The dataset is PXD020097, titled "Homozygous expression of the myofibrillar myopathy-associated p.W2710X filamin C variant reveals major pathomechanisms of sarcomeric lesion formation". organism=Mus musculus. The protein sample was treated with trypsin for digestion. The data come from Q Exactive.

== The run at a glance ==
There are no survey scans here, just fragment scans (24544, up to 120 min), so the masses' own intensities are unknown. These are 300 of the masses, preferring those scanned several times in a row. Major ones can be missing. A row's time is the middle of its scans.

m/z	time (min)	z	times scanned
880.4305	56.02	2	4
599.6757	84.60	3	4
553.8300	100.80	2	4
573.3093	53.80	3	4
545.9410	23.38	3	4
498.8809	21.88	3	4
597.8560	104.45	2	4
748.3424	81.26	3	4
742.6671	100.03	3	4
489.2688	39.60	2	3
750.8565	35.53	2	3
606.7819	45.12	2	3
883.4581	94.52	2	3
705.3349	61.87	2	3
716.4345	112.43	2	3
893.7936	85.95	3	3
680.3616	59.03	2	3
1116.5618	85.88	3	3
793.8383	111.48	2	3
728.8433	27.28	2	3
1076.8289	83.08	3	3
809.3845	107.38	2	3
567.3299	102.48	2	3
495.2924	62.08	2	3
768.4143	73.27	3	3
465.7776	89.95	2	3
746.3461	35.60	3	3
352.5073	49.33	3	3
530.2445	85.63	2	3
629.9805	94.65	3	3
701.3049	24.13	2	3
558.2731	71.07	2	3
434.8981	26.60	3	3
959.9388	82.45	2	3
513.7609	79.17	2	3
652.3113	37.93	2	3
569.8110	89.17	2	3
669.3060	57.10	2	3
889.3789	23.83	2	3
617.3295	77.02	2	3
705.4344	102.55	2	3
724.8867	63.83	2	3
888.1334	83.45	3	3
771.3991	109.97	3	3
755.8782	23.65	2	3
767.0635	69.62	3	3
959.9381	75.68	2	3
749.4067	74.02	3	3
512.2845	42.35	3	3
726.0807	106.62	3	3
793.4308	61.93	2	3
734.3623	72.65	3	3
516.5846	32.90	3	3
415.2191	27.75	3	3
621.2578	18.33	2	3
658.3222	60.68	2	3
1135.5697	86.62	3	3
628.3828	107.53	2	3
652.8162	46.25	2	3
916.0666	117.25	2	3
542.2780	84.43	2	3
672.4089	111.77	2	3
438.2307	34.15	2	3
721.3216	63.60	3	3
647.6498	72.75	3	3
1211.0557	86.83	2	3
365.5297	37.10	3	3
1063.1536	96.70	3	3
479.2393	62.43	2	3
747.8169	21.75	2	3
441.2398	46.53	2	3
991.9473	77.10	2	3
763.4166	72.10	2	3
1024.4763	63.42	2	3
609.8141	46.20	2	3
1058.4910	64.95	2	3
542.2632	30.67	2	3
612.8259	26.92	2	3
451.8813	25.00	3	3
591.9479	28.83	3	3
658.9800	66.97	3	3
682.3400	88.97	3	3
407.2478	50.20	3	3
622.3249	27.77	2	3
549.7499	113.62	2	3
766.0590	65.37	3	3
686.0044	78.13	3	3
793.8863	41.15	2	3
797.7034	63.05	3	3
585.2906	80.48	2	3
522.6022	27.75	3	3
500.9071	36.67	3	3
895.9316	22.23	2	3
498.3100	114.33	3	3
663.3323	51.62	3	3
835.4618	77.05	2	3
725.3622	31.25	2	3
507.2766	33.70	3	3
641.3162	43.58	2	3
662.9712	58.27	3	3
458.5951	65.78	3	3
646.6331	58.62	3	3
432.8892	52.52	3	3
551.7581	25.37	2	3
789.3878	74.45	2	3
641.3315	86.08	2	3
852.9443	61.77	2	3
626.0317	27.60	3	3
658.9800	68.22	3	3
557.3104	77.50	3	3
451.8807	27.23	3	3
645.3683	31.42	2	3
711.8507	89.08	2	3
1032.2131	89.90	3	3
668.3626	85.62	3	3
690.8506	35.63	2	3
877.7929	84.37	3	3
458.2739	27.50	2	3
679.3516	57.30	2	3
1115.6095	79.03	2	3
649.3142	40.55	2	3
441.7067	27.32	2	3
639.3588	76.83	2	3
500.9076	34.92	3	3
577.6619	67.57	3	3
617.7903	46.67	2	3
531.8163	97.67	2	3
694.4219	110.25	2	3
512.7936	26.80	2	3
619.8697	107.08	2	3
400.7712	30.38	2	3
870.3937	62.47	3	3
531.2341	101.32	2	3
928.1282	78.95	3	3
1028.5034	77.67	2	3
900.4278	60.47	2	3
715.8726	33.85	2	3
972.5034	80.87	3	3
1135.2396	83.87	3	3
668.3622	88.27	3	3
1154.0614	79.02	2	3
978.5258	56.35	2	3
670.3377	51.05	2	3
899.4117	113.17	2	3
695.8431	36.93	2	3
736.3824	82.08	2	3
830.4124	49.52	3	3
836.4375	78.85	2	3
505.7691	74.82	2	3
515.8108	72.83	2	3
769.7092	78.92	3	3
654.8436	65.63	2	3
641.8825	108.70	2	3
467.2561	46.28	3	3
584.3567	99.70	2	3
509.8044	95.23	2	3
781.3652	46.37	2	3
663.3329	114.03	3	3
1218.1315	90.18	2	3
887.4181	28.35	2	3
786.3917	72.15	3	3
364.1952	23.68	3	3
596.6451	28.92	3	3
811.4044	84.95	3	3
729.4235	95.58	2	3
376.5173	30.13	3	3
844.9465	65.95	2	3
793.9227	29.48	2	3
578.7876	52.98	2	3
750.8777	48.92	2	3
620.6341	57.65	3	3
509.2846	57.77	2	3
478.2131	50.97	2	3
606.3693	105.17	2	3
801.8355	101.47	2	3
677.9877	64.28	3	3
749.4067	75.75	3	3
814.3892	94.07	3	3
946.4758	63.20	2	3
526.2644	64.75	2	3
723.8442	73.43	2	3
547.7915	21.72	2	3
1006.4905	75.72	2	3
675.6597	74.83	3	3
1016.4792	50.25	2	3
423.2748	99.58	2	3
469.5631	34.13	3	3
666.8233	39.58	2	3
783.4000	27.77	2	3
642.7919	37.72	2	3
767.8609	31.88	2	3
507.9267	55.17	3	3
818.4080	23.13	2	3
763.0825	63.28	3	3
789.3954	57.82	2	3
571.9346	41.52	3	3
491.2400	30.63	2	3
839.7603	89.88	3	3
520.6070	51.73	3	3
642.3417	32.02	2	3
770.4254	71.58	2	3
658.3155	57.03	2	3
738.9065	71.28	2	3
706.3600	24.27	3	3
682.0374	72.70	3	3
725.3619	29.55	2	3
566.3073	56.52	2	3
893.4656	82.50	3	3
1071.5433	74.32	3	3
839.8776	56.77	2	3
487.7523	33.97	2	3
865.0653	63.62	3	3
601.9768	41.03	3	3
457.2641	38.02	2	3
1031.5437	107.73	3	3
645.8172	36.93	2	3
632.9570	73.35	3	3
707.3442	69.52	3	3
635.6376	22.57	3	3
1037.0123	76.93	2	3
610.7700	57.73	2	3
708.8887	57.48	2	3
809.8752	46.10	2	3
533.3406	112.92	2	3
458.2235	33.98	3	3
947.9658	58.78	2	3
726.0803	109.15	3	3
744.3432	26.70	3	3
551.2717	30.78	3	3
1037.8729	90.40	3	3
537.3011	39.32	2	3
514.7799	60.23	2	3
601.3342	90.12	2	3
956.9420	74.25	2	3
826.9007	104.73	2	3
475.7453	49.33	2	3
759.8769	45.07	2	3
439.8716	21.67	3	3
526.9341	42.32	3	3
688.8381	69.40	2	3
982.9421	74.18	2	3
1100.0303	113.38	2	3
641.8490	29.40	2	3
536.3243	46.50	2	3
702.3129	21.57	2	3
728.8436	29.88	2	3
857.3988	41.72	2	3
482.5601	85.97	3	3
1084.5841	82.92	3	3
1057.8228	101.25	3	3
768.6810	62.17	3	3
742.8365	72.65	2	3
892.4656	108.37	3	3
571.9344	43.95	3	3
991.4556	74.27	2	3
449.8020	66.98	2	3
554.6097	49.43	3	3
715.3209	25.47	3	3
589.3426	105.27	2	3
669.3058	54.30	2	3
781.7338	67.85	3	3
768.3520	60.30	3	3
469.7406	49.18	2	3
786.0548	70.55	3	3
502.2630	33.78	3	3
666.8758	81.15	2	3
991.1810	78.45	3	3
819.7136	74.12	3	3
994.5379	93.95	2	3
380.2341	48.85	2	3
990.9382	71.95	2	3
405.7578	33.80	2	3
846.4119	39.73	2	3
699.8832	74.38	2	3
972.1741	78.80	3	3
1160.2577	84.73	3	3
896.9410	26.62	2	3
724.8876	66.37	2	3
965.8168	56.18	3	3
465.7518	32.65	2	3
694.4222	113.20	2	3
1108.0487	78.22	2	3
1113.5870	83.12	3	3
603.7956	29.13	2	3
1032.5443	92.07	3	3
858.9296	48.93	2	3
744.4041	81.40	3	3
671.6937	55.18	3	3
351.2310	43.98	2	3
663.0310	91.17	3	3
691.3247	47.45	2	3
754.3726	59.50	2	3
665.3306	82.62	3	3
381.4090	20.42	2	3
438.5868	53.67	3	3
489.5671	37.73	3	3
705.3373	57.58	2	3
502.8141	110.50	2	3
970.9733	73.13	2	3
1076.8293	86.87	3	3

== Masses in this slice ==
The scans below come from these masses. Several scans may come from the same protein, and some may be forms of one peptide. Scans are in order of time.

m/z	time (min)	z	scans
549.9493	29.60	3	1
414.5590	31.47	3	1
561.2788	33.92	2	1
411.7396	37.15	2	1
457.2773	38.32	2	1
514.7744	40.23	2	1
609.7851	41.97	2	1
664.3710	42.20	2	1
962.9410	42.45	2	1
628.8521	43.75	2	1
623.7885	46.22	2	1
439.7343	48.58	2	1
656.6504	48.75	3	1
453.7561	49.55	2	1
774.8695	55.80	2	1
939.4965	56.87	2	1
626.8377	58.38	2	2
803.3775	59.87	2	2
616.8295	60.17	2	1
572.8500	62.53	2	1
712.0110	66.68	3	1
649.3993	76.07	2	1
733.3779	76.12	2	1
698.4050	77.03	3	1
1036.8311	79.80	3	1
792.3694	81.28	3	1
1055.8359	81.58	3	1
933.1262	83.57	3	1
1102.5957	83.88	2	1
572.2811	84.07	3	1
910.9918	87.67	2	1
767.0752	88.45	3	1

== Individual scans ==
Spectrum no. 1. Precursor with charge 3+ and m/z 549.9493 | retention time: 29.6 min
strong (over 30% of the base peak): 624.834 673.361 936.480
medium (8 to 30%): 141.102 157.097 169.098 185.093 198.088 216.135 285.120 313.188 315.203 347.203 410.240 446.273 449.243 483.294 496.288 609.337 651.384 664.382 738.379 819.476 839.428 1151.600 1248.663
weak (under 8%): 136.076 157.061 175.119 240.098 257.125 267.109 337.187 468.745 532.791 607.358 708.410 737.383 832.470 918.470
What it could be:
1. AGSSPPSKPTEYVTAR, 0.99
Source protein: Titin (Ttn, A2ASS6)
Peak labels:
136.076	imm(Y)
157.097	int(SP-CO)
175.119	y1
185.093	int(SP)
198.088	b3-H2O
216.135	int(SK)
285.120	b4-H2O
313.188	int(PSK)
347.203	y3
410.240	int(PPSK)
446.273	y4
468.745	y8^2
532.791	y9^2
609.337	y5
624.834	y11^2
673.361	y12^2
738.379	y6
839.428	y7
918.470	y8-H2O
936.480	y8
1151.600	y10
1248.663	y11

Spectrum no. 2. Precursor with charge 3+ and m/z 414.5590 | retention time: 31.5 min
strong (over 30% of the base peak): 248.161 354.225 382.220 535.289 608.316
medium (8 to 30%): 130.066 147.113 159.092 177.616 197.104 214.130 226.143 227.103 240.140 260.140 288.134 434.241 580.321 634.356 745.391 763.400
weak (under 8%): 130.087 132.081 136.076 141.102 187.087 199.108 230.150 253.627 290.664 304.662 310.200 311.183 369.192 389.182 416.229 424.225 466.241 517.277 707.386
What it could be:
1. GRPAPEVTWTK, 0.99
Source protein: Titin (Ttn, A2ASS6)
Peak labels:
130.087	y1-NH3
147.113	y1
159.092	imm(W)
197.104	b2-NH3
199.108	int(PE-CO)
214.130	b2
227.103	int(PE)
230.150	y2-H2O
240.140	b5^2
248.161	y2
260.140	int(TW-CO)
288.134	int(TW)
304.662	b6^2
311.183	b3
354.225	a4
382.220	b4
389.182	int(TWT)
416.229	y3-H2O
434.241	y3
517.277	y4-H2O
535.289	y4
580.321	a6
608.316	b6
634.356	y5
707.386	b7
745.391	y6-H2O
763.400	y6

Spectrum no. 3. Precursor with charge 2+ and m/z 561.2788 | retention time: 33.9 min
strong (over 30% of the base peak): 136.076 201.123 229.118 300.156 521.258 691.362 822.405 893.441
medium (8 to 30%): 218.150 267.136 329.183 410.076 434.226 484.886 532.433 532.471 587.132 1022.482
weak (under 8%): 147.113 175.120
What it could be:
1. VEAMGISSEAK, 0.99
Source protein: Titin (Ttn, A2ASS6)
Peak labels:
147.113	y1
201.123	a2
218.150	y2
229.118	b2
300.156	b3
329.183	y3-H2O
434.226	y4
521.258	y5
691.362	y7
822.405	y8
893.441	y9
1022.482	y10

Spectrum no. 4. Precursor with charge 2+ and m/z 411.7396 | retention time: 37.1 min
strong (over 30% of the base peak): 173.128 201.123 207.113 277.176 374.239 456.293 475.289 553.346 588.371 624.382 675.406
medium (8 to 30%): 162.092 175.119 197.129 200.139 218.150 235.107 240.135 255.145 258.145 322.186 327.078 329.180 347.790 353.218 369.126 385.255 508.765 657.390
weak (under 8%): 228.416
What it could be:
1. FSLTK(+27.99)AK, 0.90
Source protein: Titin (Ttn, A2ASS6)
Peak labels:
200.139	y2-H2O
201.123	y2-NH3
207.113	a2
218.150	y2
235.107	b2
329.180	int(TK(+27.99)A)
374.239	y3
475.289	y4
588.371	y5
657.390	y6-H2O
675.406	y6

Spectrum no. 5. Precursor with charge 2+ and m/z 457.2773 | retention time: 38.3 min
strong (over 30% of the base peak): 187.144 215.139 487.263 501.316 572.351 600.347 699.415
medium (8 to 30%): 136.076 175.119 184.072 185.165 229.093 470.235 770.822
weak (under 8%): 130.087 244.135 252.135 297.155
What it could be:
1. TLVIPQSR, 0.99
Source protein: Titin (Ttn, A2ASS6)
Peak labels:
175.119	y1
187.144	a2
215.139	b2
244.135	y4^2
470.235	y4-NH3
487.263	y4
600.347	y5
699.415	y6

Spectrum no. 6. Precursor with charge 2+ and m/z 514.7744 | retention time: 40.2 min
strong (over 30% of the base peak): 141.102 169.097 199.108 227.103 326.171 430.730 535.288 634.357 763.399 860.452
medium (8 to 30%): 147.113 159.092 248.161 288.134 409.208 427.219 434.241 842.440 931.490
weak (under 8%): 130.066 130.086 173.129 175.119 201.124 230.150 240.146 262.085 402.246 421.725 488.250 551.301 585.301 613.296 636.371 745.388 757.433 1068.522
Relative to scan 2, the neutral mass is about 213.12 Da lighter. The peaks in common include that scan's y1, y2, y3, y4, y5 and y6. Shifted by that mass: that scan's b4 to 169.097 (b2 here).
What it could be:
1. PAPEVTWTK, 0.99
Source protein: Titin (Ttn, A2ASS6)
Peak labels:
130.086	y1-NH3
141.102	a2
147.113	y1
159.092	imm(W)
169.097	b2
173.129	int(VT-CO)
199.108	int(PE-CO)
201.124	int(VT)
227.103	int(PE)
230.150	y2-H2O
248.161	y2
288.134	int(TW)
326.171	int(PEV)
421.725	y7-H2O^2
427.219	int(PEVT)
430.730	y7^2
434.241	y3
488.250	int(VTWT)
535.288	y4
613.296	int(PEVTW)
634.357	y5
745.388	y6-H2O
763.399	y6
842.440	y7-H2O
860.452	y7
931.490	y8

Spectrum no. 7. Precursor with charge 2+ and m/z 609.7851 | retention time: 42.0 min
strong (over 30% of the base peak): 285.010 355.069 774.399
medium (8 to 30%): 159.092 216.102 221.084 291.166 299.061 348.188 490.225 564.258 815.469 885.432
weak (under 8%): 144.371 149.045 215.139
What it could be:
1. WEEPLTDGGSK, 0.90
Source protein: Titin (Ttn, A2ASS6)
Peak labels:
159.092	imm(W)
291.166	y3
348.188	y4
564.258	y6
774.399	y8
885.432	y9-H2O

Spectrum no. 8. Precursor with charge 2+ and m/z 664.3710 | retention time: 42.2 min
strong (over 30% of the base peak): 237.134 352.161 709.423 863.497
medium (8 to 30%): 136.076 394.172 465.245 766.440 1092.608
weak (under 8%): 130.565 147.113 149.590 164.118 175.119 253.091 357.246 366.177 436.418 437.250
What it could be:
1. VHDIPGPPTGPIK, 0.99
Source protein: Titin (Ttn, A2ASS6)
Peak labels:
147.113	y1
237.134	b2
253.091	int(HD)
352.161	b3
357.246	y3
366.177	int(HDI)
437.250	a4
465.245	b4
709.423	y7
766.440	y8
863.497	y9

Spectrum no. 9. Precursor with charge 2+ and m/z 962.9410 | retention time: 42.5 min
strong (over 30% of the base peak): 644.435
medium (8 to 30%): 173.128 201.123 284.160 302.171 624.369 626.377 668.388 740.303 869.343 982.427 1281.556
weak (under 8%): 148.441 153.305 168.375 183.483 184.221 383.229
What it could be:
1. TVTVENANNLEC(+57.02)SSC(+57.02)VK, 0.90
Source protein: Titin (Ttn, A2ASS6)
Peak labels:
173.128	a2
201.123	b2
284.160	b3-H2O
302.171	b3
383.229	b4-H2O
740.303	y6
869.343	y7
982.427	y8
1281.556	y11

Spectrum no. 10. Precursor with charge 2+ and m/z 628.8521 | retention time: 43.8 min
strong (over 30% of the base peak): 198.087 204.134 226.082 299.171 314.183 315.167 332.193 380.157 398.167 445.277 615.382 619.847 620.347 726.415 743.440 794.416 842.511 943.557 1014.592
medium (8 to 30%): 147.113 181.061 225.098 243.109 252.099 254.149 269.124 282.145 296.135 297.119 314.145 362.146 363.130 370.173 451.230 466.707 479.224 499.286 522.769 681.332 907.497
What it could be:
1. QNATVQGLIQGK, 0.99
Source protein: Titin (Ttn, A2ASS6)
Peak labels:
147.113	y1
204.134	y2
225.098	b2-H2O
226.082	b2-NH3
243.109	b2
296.135	b3-H2O
297.119	b3-NH3
299.171	int(QGL)
314.145	b3
314.183	y3-H2O
315.167	y3-NH3
332.193	y3
398.167	b4-NH3
445.277	y4
499.286	y10-NH3^2
615.382	y6
619.847	parent-H2O^2
620.347	parent-H2O^2 isotope
681.332	b7-H2O
726.415	y7-NH3
743.440	y7
794.416	b8-H2O
842.511	y8
907.497	b9-H2O
943.557	y9
1014.592	y10

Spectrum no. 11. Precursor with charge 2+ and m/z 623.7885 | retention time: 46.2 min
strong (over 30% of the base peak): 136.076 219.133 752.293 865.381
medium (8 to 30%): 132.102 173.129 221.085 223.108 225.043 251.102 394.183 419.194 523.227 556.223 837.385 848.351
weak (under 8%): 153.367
What it could be:
1. NAAHEDGGIYSL, 0.99
Source protein: Titin (Ttn, A2ASS6)
Peak labels:
132.102	y1
136.076	imm(Y)
219.133	y2
223.108	int(YS-CO)
251.102	int(YS)
394.183	b4
523.227	b5
752.293	b8
837.385	a9
848.351	b9-NH3
865.381	b9

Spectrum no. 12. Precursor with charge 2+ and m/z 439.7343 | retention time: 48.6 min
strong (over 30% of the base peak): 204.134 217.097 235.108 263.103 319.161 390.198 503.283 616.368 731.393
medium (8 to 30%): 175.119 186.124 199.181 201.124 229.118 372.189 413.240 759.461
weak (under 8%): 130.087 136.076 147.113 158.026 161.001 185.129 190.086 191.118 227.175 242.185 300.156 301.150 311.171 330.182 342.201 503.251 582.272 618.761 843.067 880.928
What it could be:
1. FDIIADGK, 0.99
Source protein: Titin (Ttn, A2ASS6)
Peak labels:
130.087	y1-NH3
147.113	y1
185.129	int(IA)
186.124	y2-H2O
199.181	int(II-CO)
201.124	int(DI-CO)
204.134	y2
227.175	int(II)
229.118	int(DI)
235.108	a2
263.103	b2
300.156	int(IAD)
301.150	y3-H2O
319.161	y3
342.201	int(DII)
372.189	y4-H2O
390.198	y4
413.240	int(DIIA)
503.283	y5
616.368	y6
731.393	y7

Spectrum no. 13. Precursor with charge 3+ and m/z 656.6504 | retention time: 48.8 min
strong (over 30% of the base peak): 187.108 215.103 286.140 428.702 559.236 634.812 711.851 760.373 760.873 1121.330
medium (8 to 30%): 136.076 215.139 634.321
What it could be:
1. DVAYPPGPPSN(+0.98)AHVTDTTK, 0.70
Source protein: Titin (Ttn, A2ASS6), if the peptide is right
Peak labels:
136.076	imm(Y)
187.108	a2
215.103	b2
286.140	b3
634.812	y12^2
711.851	y14^2
760.373	y15^2

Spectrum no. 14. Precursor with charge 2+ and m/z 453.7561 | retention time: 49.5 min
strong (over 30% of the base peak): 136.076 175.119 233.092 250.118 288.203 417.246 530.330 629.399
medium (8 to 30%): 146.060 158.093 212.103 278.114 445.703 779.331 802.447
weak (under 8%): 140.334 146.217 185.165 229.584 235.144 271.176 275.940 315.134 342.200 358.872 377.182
What it could be:
1. NYVIELR, 0.99
Source protein: Titin (Ttn, A2ASS6)
Peak labels:
136.076	imm(Y)
158.093	y1-NH3
175.119	y1
250.118	a2
271.176	y2-NH3
278.114	b2
288.203	y2
342.200	int(VIE)
377.182	b3
417.246	y3
530.330	y4
629.399	y5

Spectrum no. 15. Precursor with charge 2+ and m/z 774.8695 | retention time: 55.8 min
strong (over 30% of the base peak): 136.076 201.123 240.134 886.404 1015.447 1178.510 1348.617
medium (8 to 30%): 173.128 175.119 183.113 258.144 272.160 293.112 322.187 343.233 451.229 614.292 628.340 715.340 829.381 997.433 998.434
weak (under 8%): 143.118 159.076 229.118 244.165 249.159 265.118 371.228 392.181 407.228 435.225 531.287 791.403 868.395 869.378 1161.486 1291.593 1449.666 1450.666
What it could be:
1. VTGLYEGNTYEFR, 0.99
Source protein: Titin (Ttn, A2ASS6)
Peak labels:
136.076	imm(Y)
159.076	int(TG)
173.128	a2
175.119	y1
183.113	b2-H2O
201.123	b2
240.134	b3-H2O
258.144	b3
265.118	int(TY)
272.160	int(TGL)
293.112	int(YE)
322.187	y2
343.233	a4
371.228	b4
435.225	int(TGLY)
451.229	y3
614.292	y4
715.340	y5
829.381	y6
868.395	y7-H2O
869.378	y7-NH3
886.404	y7
997.433	y8-H2O
998.434	y8-H2O isotope
1015.447	y8
1161.486	y9-NH3
1178.510	y9
1291.593	y10
1348.617	y11
1449.666	y12
1450.666	y12 isotope

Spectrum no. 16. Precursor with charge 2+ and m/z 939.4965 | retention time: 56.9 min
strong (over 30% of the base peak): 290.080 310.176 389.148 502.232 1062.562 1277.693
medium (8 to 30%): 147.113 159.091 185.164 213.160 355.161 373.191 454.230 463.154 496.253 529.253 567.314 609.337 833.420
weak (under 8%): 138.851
What it could be:
1. LVC(+57.02)EVSKPGAEVIWYK, 0.99
Source protein: Titin (Ttn, A2ASS6)
Peak labels:
147.113	y1
159.091	imm(W)
185.164	a2
213.160	b2
290.080	int(C(+57.02)E)
310.176	y2
355.161	int(PGAE)
373.191	b3
389.148	int(VC(+57.02)E)
454.230	int(PGAEV)
496.253	y3
502.232	b4
567.314	int(PGAEVI)
609.337	y4
833.420	y14^2
1062.562	y9
1277.693	y11

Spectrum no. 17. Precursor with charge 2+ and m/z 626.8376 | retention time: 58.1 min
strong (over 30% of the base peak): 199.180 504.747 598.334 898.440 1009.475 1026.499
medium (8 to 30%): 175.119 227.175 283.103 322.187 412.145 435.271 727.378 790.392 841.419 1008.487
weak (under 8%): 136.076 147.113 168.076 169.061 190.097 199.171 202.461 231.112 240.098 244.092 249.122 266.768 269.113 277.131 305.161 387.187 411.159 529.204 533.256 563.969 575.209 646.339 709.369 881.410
What it could be:
1. LIQGNEYLFR, 0.99
Source protein: Titin (Ttn, A2ASS6)
Peak labels:
136.076	imm(Y)
175.119	y1
199.180	a2
227.175	b2
244.092	int(NE)
305.161	y2-NH3
322.187	y2
435.271	y3
504.747	y8-H2O^2
598.334	y4
709.369	y5-H2O
727.378	y5
841.419	y6
881.410	y7-NH3
898.440	y7
1008.487	y8-H2O
1009.475	y8-NH3
1026.499	y8

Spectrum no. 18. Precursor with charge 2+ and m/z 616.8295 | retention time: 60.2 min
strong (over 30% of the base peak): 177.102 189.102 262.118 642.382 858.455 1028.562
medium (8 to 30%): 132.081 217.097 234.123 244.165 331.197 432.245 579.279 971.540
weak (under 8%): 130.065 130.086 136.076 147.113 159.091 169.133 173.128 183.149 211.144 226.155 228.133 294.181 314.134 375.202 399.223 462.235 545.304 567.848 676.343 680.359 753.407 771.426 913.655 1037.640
What it could be:
1. (+57.02)-FGISEPLTSPK, 0.85
Source protein: Titin (Ttn, A2ASS6)
Peak labels:
130.086	y1-NH3
147.113	y1
177.102	a1
183.149	int(PL-CO)
211.144	int(PL)
226.155	y2-H2O
234.123	a2
244.165	y2
262.118	b2
314.134	int(SEP)
331.197	y3
375.202	b3
399.223	int(PLTS)
432.245	y4
462.235	b4
642.382	y6
753.407	y7-H2O
771.426	y7
858.455	y8
971.540	y9
1028.562	y10

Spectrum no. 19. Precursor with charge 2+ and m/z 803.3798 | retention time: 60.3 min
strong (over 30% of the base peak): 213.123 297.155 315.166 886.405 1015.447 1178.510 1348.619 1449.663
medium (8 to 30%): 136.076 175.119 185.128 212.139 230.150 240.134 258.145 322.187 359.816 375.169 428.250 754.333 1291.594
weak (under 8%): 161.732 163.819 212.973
Against scan 15, the neutral mass is about 57.02 Da heavier. Recurring here: that scan's y1, y2, y7, y8, y9, y10, y11 and y12. Moved by the same mass: that scan's b2 to 258.145, b3 to 315.166, b4 to 428.250.
What it could be:
1. (+57.02)-VTGLYEGNTYEFR, 0.85
Source protein: Titin (Ttn, A2ASS6)
Peak labels:
136.076	imm(Y)
175.119	y1
230.150	a2
240.134	b2-H2O
258.145	b2
297.155	b3-H2O
315.166	b3
322.187	y2
428.250	b4
886.405	y7
1015.447	y8
1178.510	y9
1291.594	y10
1348.619	y11
1449.663	y12

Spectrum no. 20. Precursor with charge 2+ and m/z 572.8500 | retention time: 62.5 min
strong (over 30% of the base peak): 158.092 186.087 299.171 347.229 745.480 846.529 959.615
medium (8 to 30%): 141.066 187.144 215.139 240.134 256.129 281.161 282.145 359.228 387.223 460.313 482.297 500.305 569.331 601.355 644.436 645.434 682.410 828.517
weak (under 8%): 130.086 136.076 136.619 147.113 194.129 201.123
What it could be:
1. NAITTAILTVK, 0.99
Source protein: Titin (Ttn, A2ASS6)
Peak labels:
130.086	y1-NH3
147.113	y1
158.092	a2
186.087	b2
187.144	int(IT-CO)
201.123	int(TV)
215.139	int(IT)
281.161	b3-H2O
282.145	b3-NH3
299.171	b3
347.229	y3
387.223	int(AITT)
460.313	y4
644.436	y6
745.480	y7
828.517	y8-H2O
846.529	y8
959.615	y9

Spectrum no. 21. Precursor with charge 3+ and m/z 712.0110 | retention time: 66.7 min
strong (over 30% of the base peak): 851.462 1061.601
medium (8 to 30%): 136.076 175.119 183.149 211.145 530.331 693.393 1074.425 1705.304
What it could be:
1. WDRPDSDGGSPITGYLIER, 0.90
Source protein: Titin (Ttn, A2ASS6)
Peak labels:
136.076	imm(Y)
175.119	y1
183.149	int(PI-CO)
211.145	int(PI)
530.331	y4
693.393	y5
851.462	y7
1061.601	y9

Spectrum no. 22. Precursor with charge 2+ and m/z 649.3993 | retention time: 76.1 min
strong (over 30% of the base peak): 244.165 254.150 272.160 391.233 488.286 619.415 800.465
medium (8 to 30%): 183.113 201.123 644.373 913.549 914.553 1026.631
What it could be:
1. LSAIIK(+27.99)GVPFPK, 0.90
Source protein: Titin (Ttn, A2ASS6)
Peak labels:
183.113	b2-H2O
201.123	b2
244.165	y2
254.150	b3-H2O
272.160	b3
391.233	y3
488.286	y4
644.373	y6
800.465	y7
913.549	y8
914.553	y8 isotope
1026.631	y9

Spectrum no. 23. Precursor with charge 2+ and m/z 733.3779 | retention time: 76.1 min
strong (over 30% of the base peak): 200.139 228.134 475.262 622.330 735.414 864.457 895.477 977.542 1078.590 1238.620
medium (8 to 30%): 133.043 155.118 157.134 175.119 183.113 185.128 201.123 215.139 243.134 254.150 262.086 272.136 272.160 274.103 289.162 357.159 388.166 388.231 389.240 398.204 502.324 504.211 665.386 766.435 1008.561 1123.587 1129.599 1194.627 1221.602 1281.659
What it could be:
1. NLC(+57.02)TLELFSVNR, 0.99
Source protein: Titin (Ttn, A2ASS6)
Peak labels:
133.043	imm(C(cam))
175.119	y1
200.139	a2
215.139	int(TL)
228.134	b2
243.134	int(LE)
262.086	int(C(+57.02)T)
272.136	y2-NH3
289.162	y2
388.166	b3
388.231	y3
475.262	y4
504.211	int(C(+57.02)TLE)
622.330	y5
735.414	y6
864.457	y7
977.542	y8
1078.590	y9
1221.602	y10-NH3
1238.620	y10
Probably co-isolated: LASADIETYLLEK, 2+, precursor 733.39. Ions: b2 185.128, b3 272.160, y3 389.240, y4 502.324, y5 665.386, y6 766.435, y7 895.477, y8 1008.561, y9 1123.587, y10 1194.627, y11 1281.659

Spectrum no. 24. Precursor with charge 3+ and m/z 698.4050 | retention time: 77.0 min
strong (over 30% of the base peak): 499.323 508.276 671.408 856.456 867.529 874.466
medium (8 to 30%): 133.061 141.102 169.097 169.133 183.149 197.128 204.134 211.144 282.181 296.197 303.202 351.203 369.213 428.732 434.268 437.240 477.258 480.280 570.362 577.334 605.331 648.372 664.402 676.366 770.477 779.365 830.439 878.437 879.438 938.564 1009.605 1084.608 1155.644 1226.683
What it could be:
1. APPIEPAPTPIAAPVTAPVVGK, 0.98
Source protein: Titin (Ttn, A2ASS6)
Peak labels:
141.102	a2
169.097	b2
169.133	int(PV-CO)
183.149	int(PI-CO)
197.128	int(PV)
204.134	y2
211.144	int(PI)
282.181	int(PIA)
296.197	int(PVV)
303.202	y3
369.213	int(APVT)
434.268	y9^2
437.240	int(PPIE)
480.280	a5
499.323	y5
508.276	b5
570.362	y6
577.334	a6
605.331	b6
648.372	a7
671.408	y7
676.366	b7
770.477	y8
856.456	b9-H2O
867.529	y9
874.466	b9
938.564	y10
1009.605	y11
1084.608	b11
1155.644	b12
1226.683	b13

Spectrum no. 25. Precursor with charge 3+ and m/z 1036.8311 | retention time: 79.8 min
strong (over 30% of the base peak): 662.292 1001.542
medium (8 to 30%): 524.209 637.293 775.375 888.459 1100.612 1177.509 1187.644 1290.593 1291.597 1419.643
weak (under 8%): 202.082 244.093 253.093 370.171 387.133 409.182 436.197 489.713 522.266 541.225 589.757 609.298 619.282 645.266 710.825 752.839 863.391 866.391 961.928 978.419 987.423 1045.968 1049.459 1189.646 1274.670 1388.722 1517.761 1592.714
What it could be:
1. DGVHDIPEDAQLETAENSSVIIIPEC(+57.02)TR, 0.99
Source protein: Titin (Ttn, A2ASS6)
Peak labels:
202.082	int(NS)
244.093	int(EN)
253.093	int(HD)
387.133	int(PEC(+57.02))
409.182	b4
436.197	y3
489.713	b9^2
524.209	b5
541.225	int(PEDAQ)
609.298	a6
619.282	b6-H2O
637.293	b6
645.266	y5-NH3
662.292	y5
775.375	y6
863.391	b8
888.459	y7
978.419	b9
1001.542	y8
1045.968	b20-NH3^2
1049.459	b10
1100.612	y9
1177.509	b11
1187.644	y10
1274.670	y11
1290.593	b12
1291.597	b12 isotope
1388.722	y12
1419.643	b13
1517.761	y13

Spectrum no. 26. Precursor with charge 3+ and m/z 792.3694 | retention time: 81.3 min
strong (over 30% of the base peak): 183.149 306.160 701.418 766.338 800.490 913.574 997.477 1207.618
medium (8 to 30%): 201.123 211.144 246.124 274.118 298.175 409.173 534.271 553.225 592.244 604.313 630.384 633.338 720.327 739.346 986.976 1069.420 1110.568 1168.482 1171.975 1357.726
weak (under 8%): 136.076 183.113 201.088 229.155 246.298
What it could be:
1. SWEPPENDGGVPISNYVVEMR, 0.90
Source protein: Titin (Ttn, A2ASS6)
Peak labels:
136.076	imm(Y)
183.113	int(IS-H2O)
183.149	int(PI-CO)
201.123	int(IS)
211.144	int(PI)
246.124	a2
274.118	b2
298.175	int(PIS)
306.160	y2
534.271	y4
553.225	int(PPEND)
604.313	y10^2
633.338	y5
986.976	y18^2
997.477	y8
1069.420	b10
1110.568	y9
1168.482	b11
1207.618	y10

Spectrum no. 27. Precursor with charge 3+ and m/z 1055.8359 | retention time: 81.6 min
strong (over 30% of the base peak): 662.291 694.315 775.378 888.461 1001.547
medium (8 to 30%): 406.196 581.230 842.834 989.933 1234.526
What it could be:
1. (+57.02)-DGVHDIPEDAQLETAENSSVIIIPEC(+57.02)TR, 0.20
2. DGVH(+57.02)DIPEDAQLETAENSSVIIIPEC(+57.02)TR, 0.10
Source protein: Titin (Ttn, A2ASS6), if the peptide is right
Peak labels for the first candidate:
581.230	b5
662.291	y5
694.315	b6
775.378	y6
888.461	y7
989.933	b18^2
1001.547	y8
1234.526	b11

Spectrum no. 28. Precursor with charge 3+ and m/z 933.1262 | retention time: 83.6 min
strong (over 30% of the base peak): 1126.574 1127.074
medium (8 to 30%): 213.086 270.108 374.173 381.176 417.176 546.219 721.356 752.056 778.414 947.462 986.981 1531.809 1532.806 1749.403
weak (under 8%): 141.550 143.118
What it could be:
1. (+57.02)-DPFEPPDAPDKPIVEDVTSNSMLVK, 0.35
Source protein: Titin (Ttn, A2ASS6), if the peptide is right
Peak labels:
270.108	b2
374.173	int(PFE)
381.176	int(PPDA)
417.176	b3
546.219	b4
778.414	y7
1126.574	y21^2
1127.074	y21^2 isotope
1531.809	y14
1532.806	y14 isotope

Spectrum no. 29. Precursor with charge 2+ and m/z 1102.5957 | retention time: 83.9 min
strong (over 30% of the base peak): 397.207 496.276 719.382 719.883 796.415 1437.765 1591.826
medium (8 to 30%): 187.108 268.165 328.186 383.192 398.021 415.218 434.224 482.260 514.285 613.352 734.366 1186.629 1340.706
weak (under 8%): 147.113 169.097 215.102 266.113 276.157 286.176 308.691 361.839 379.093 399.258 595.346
What it could be:
1. VSVLDVPGPPGPIEISNVSAEK, 0.99
Source protein: Titin (Ttn, A2ASS6)
Peak labels:
147.113	y1
169.097	b2-H2O
187.108	b2
215.102	int(DV)
268.165	b3-H2O
276.157	y2
286.176	b3
328.186	int(VLD)
397.207	int(GPIE)
399.258	b4
415.218	int(SVLD)
434.224	y4
496.276	b5-H2O
514.285	b5
595.346	b6-H2O
613.352	b6
719.382	y14^2
719.883	y14^2 isotope
734.366	y7
796.415	y16^2
1186.629	y11
1340.706	y13
1437.765	y14
1591.826	y16

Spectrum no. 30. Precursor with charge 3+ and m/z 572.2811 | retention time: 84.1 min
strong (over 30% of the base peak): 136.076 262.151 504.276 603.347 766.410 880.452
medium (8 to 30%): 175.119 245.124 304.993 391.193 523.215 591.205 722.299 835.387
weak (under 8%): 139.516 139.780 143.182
What it could be:
1. YDGGSEIINYVLESR, 0.99
Source protein: Titin (Ttn, A2ASS6)
Peak labels:
136.076	imm(Y)
175.119	y1
245.124	y2-NH3
262.151	y2
391.193	y3
504.276	y4
591.205	b6-H2O
603.347	y5
722.299	b7
766.410	y6
835.387	b8
880.452	y7

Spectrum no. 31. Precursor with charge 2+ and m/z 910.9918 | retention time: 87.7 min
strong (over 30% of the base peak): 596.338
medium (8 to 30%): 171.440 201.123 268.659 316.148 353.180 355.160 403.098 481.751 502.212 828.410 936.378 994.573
What it could be:
1. (+27.99)-SISGEINVNVIAPPSAPK, 0.25
2. SIS(+27.99)GEINVNVIAPPSAPK, 0.15
Source protein: Titin (Ttn, A2ASS6), if the peptide is right
Peak labels for the first candidate:
201.123	a2
316.148	b3
353.180	int(APPS)
355.160	b4-H2O
502.212	b5
596.338	y6
828.410	b8

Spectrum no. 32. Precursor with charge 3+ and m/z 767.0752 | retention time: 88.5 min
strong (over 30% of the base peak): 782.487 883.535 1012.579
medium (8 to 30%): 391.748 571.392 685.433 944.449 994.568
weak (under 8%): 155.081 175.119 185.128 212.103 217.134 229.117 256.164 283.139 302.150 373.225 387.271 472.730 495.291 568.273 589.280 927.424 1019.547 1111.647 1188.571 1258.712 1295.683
What it could be:
1. IAAENSIGMGPFVETPNALVIR, 0.99
Source protein: Titin (Ttn, A2ASS6)
Peak labels:
155.081	int(GP)
175.119	y1
185.128	b2
212.103	int(PN)
229.117	int(VE)
256.164	b3
283.139	int(PNA)
302.150	int(GPF)
387.271	y3
391.748	y7^2
495.291	int(PNALV)
568.273	b6-H2O
571.392	y5
685.433	y6
782.487	y7
883.535	y8
927.424	b10-NH3
944.449	b10
994.568	y9-H2O
1012.579	y9
1111.647	y10
1188.571	b12
1258.712	y11

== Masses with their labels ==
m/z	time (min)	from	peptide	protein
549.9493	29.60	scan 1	AGSSPPSKPTEYVTAR	Ttn
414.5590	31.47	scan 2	GRPAPEVTWTK	Ttn
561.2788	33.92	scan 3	VEAMGISSEAK	Ttn
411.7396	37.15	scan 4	FSLTK(+27.99)AK	Ttn
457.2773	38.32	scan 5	TLVIPQSR	Ttn
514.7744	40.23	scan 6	PAPEVTWTK	Ttn
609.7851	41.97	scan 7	WEEPLTDGGSK	Ttn
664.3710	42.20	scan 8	VHDIPGPPTGPIK	Ttn
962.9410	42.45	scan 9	TVTVENANNLEC(+57.02)SSC(+57.02)VK	Ttn
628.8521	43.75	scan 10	QNATVQGLIQGK	Ttn
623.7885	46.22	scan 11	NAAHEDGGIYSL	Ttn
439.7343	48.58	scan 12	FDIIADGK	Ttn
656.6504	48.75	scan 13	DVAYPPGPPSN(+0.98)AHVTDTTK (uncertain)	Ttn, if the peptide is right
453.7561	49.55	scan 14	NYVIELR	Ttn
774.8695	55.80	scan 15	VTGLYEGNTYEFR	Ttn
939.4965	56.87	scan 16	LVC(+57.02)EVSKPGAEVIWYK	Ttn
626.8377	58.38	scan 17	LIQGNEYLFR	Ttn
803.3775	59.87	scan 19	(+57.02)-VTGLYEGNTYEFR	Ttn
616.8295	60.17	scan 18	(+57.02)-FGISEPLTSPK	Ttn
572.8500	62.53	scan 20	NAITTAILTVK	Ttn
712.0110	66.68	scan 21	WDRPDSDGGSPITGYLIER	Ttn
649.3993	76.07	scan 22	LSAIIK(+27.99)GVPFPK	Ttn
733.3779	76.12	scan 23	NLC(+57.02)TLELFSVNR	Ttn
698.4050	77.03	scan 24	APPIEPAPTPIAAPVTAPVVGK	Ttn
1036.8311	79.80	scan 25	DGVHDIPEDAQLETAENSSVIIIPEC(+57.02)TR	Ttn
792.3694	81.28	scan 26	SWEPPENDGGVPISNYVVEMR	Ttn
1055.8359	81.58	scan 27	(+57.02)-DGVHDIPEDAQLETAENSSVIIIPEC(+57.02)TR (only a guess)	Ttn, if the peptide is right
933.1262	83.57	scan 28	(+57.02)-DPFEPPDAPDKPIVEDVTSNSMLVK (only a guess)	Ttn, if the peptide is right
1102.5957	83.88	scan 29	VSVLDVPGPPGPIEISNVSAEK	Ttn
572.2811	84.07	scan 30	YDGGSEIINYVLESR	Ttn
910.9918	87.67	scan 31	(+27.99)-SISGEINVNVIAPPSAPK (only a guess)	Ttn, if the peptide is right
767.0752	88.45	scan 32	IAAENSIGMGPFVETPNALVIR	Ttn

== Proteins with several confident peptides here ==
- Scans 1, 2, 3, 4, 5, 6, 7, 8, 9, 10, 11, 12, 14, 15, 16, 17, 18, 19, 20, 21, 22, 23, 24, 25, 26, 29, 30 and 32: 27 peptides of Titin (Ttn, A2ASS6). These scans cover residues 12824-12845, 13072-13088, 13261-13271, 13319-13326, 13789-13799, 14271-14286, 14899-14909, 15013-15019, 17645-17672, 17969-17976, 18462-18473, 18479-18500, 18531-18545, 19027-19038, 19067-19078, 19553-19565, 20050-20056, 20861-20871, 20901-20919, 20961-20976, 21138-21149, 22256-22277, 22325-22334, 22591-22601, 22944-22956 and 22968-22988 of its 35213 residues. Scans 13, 27, 28 and 31 may belong here too.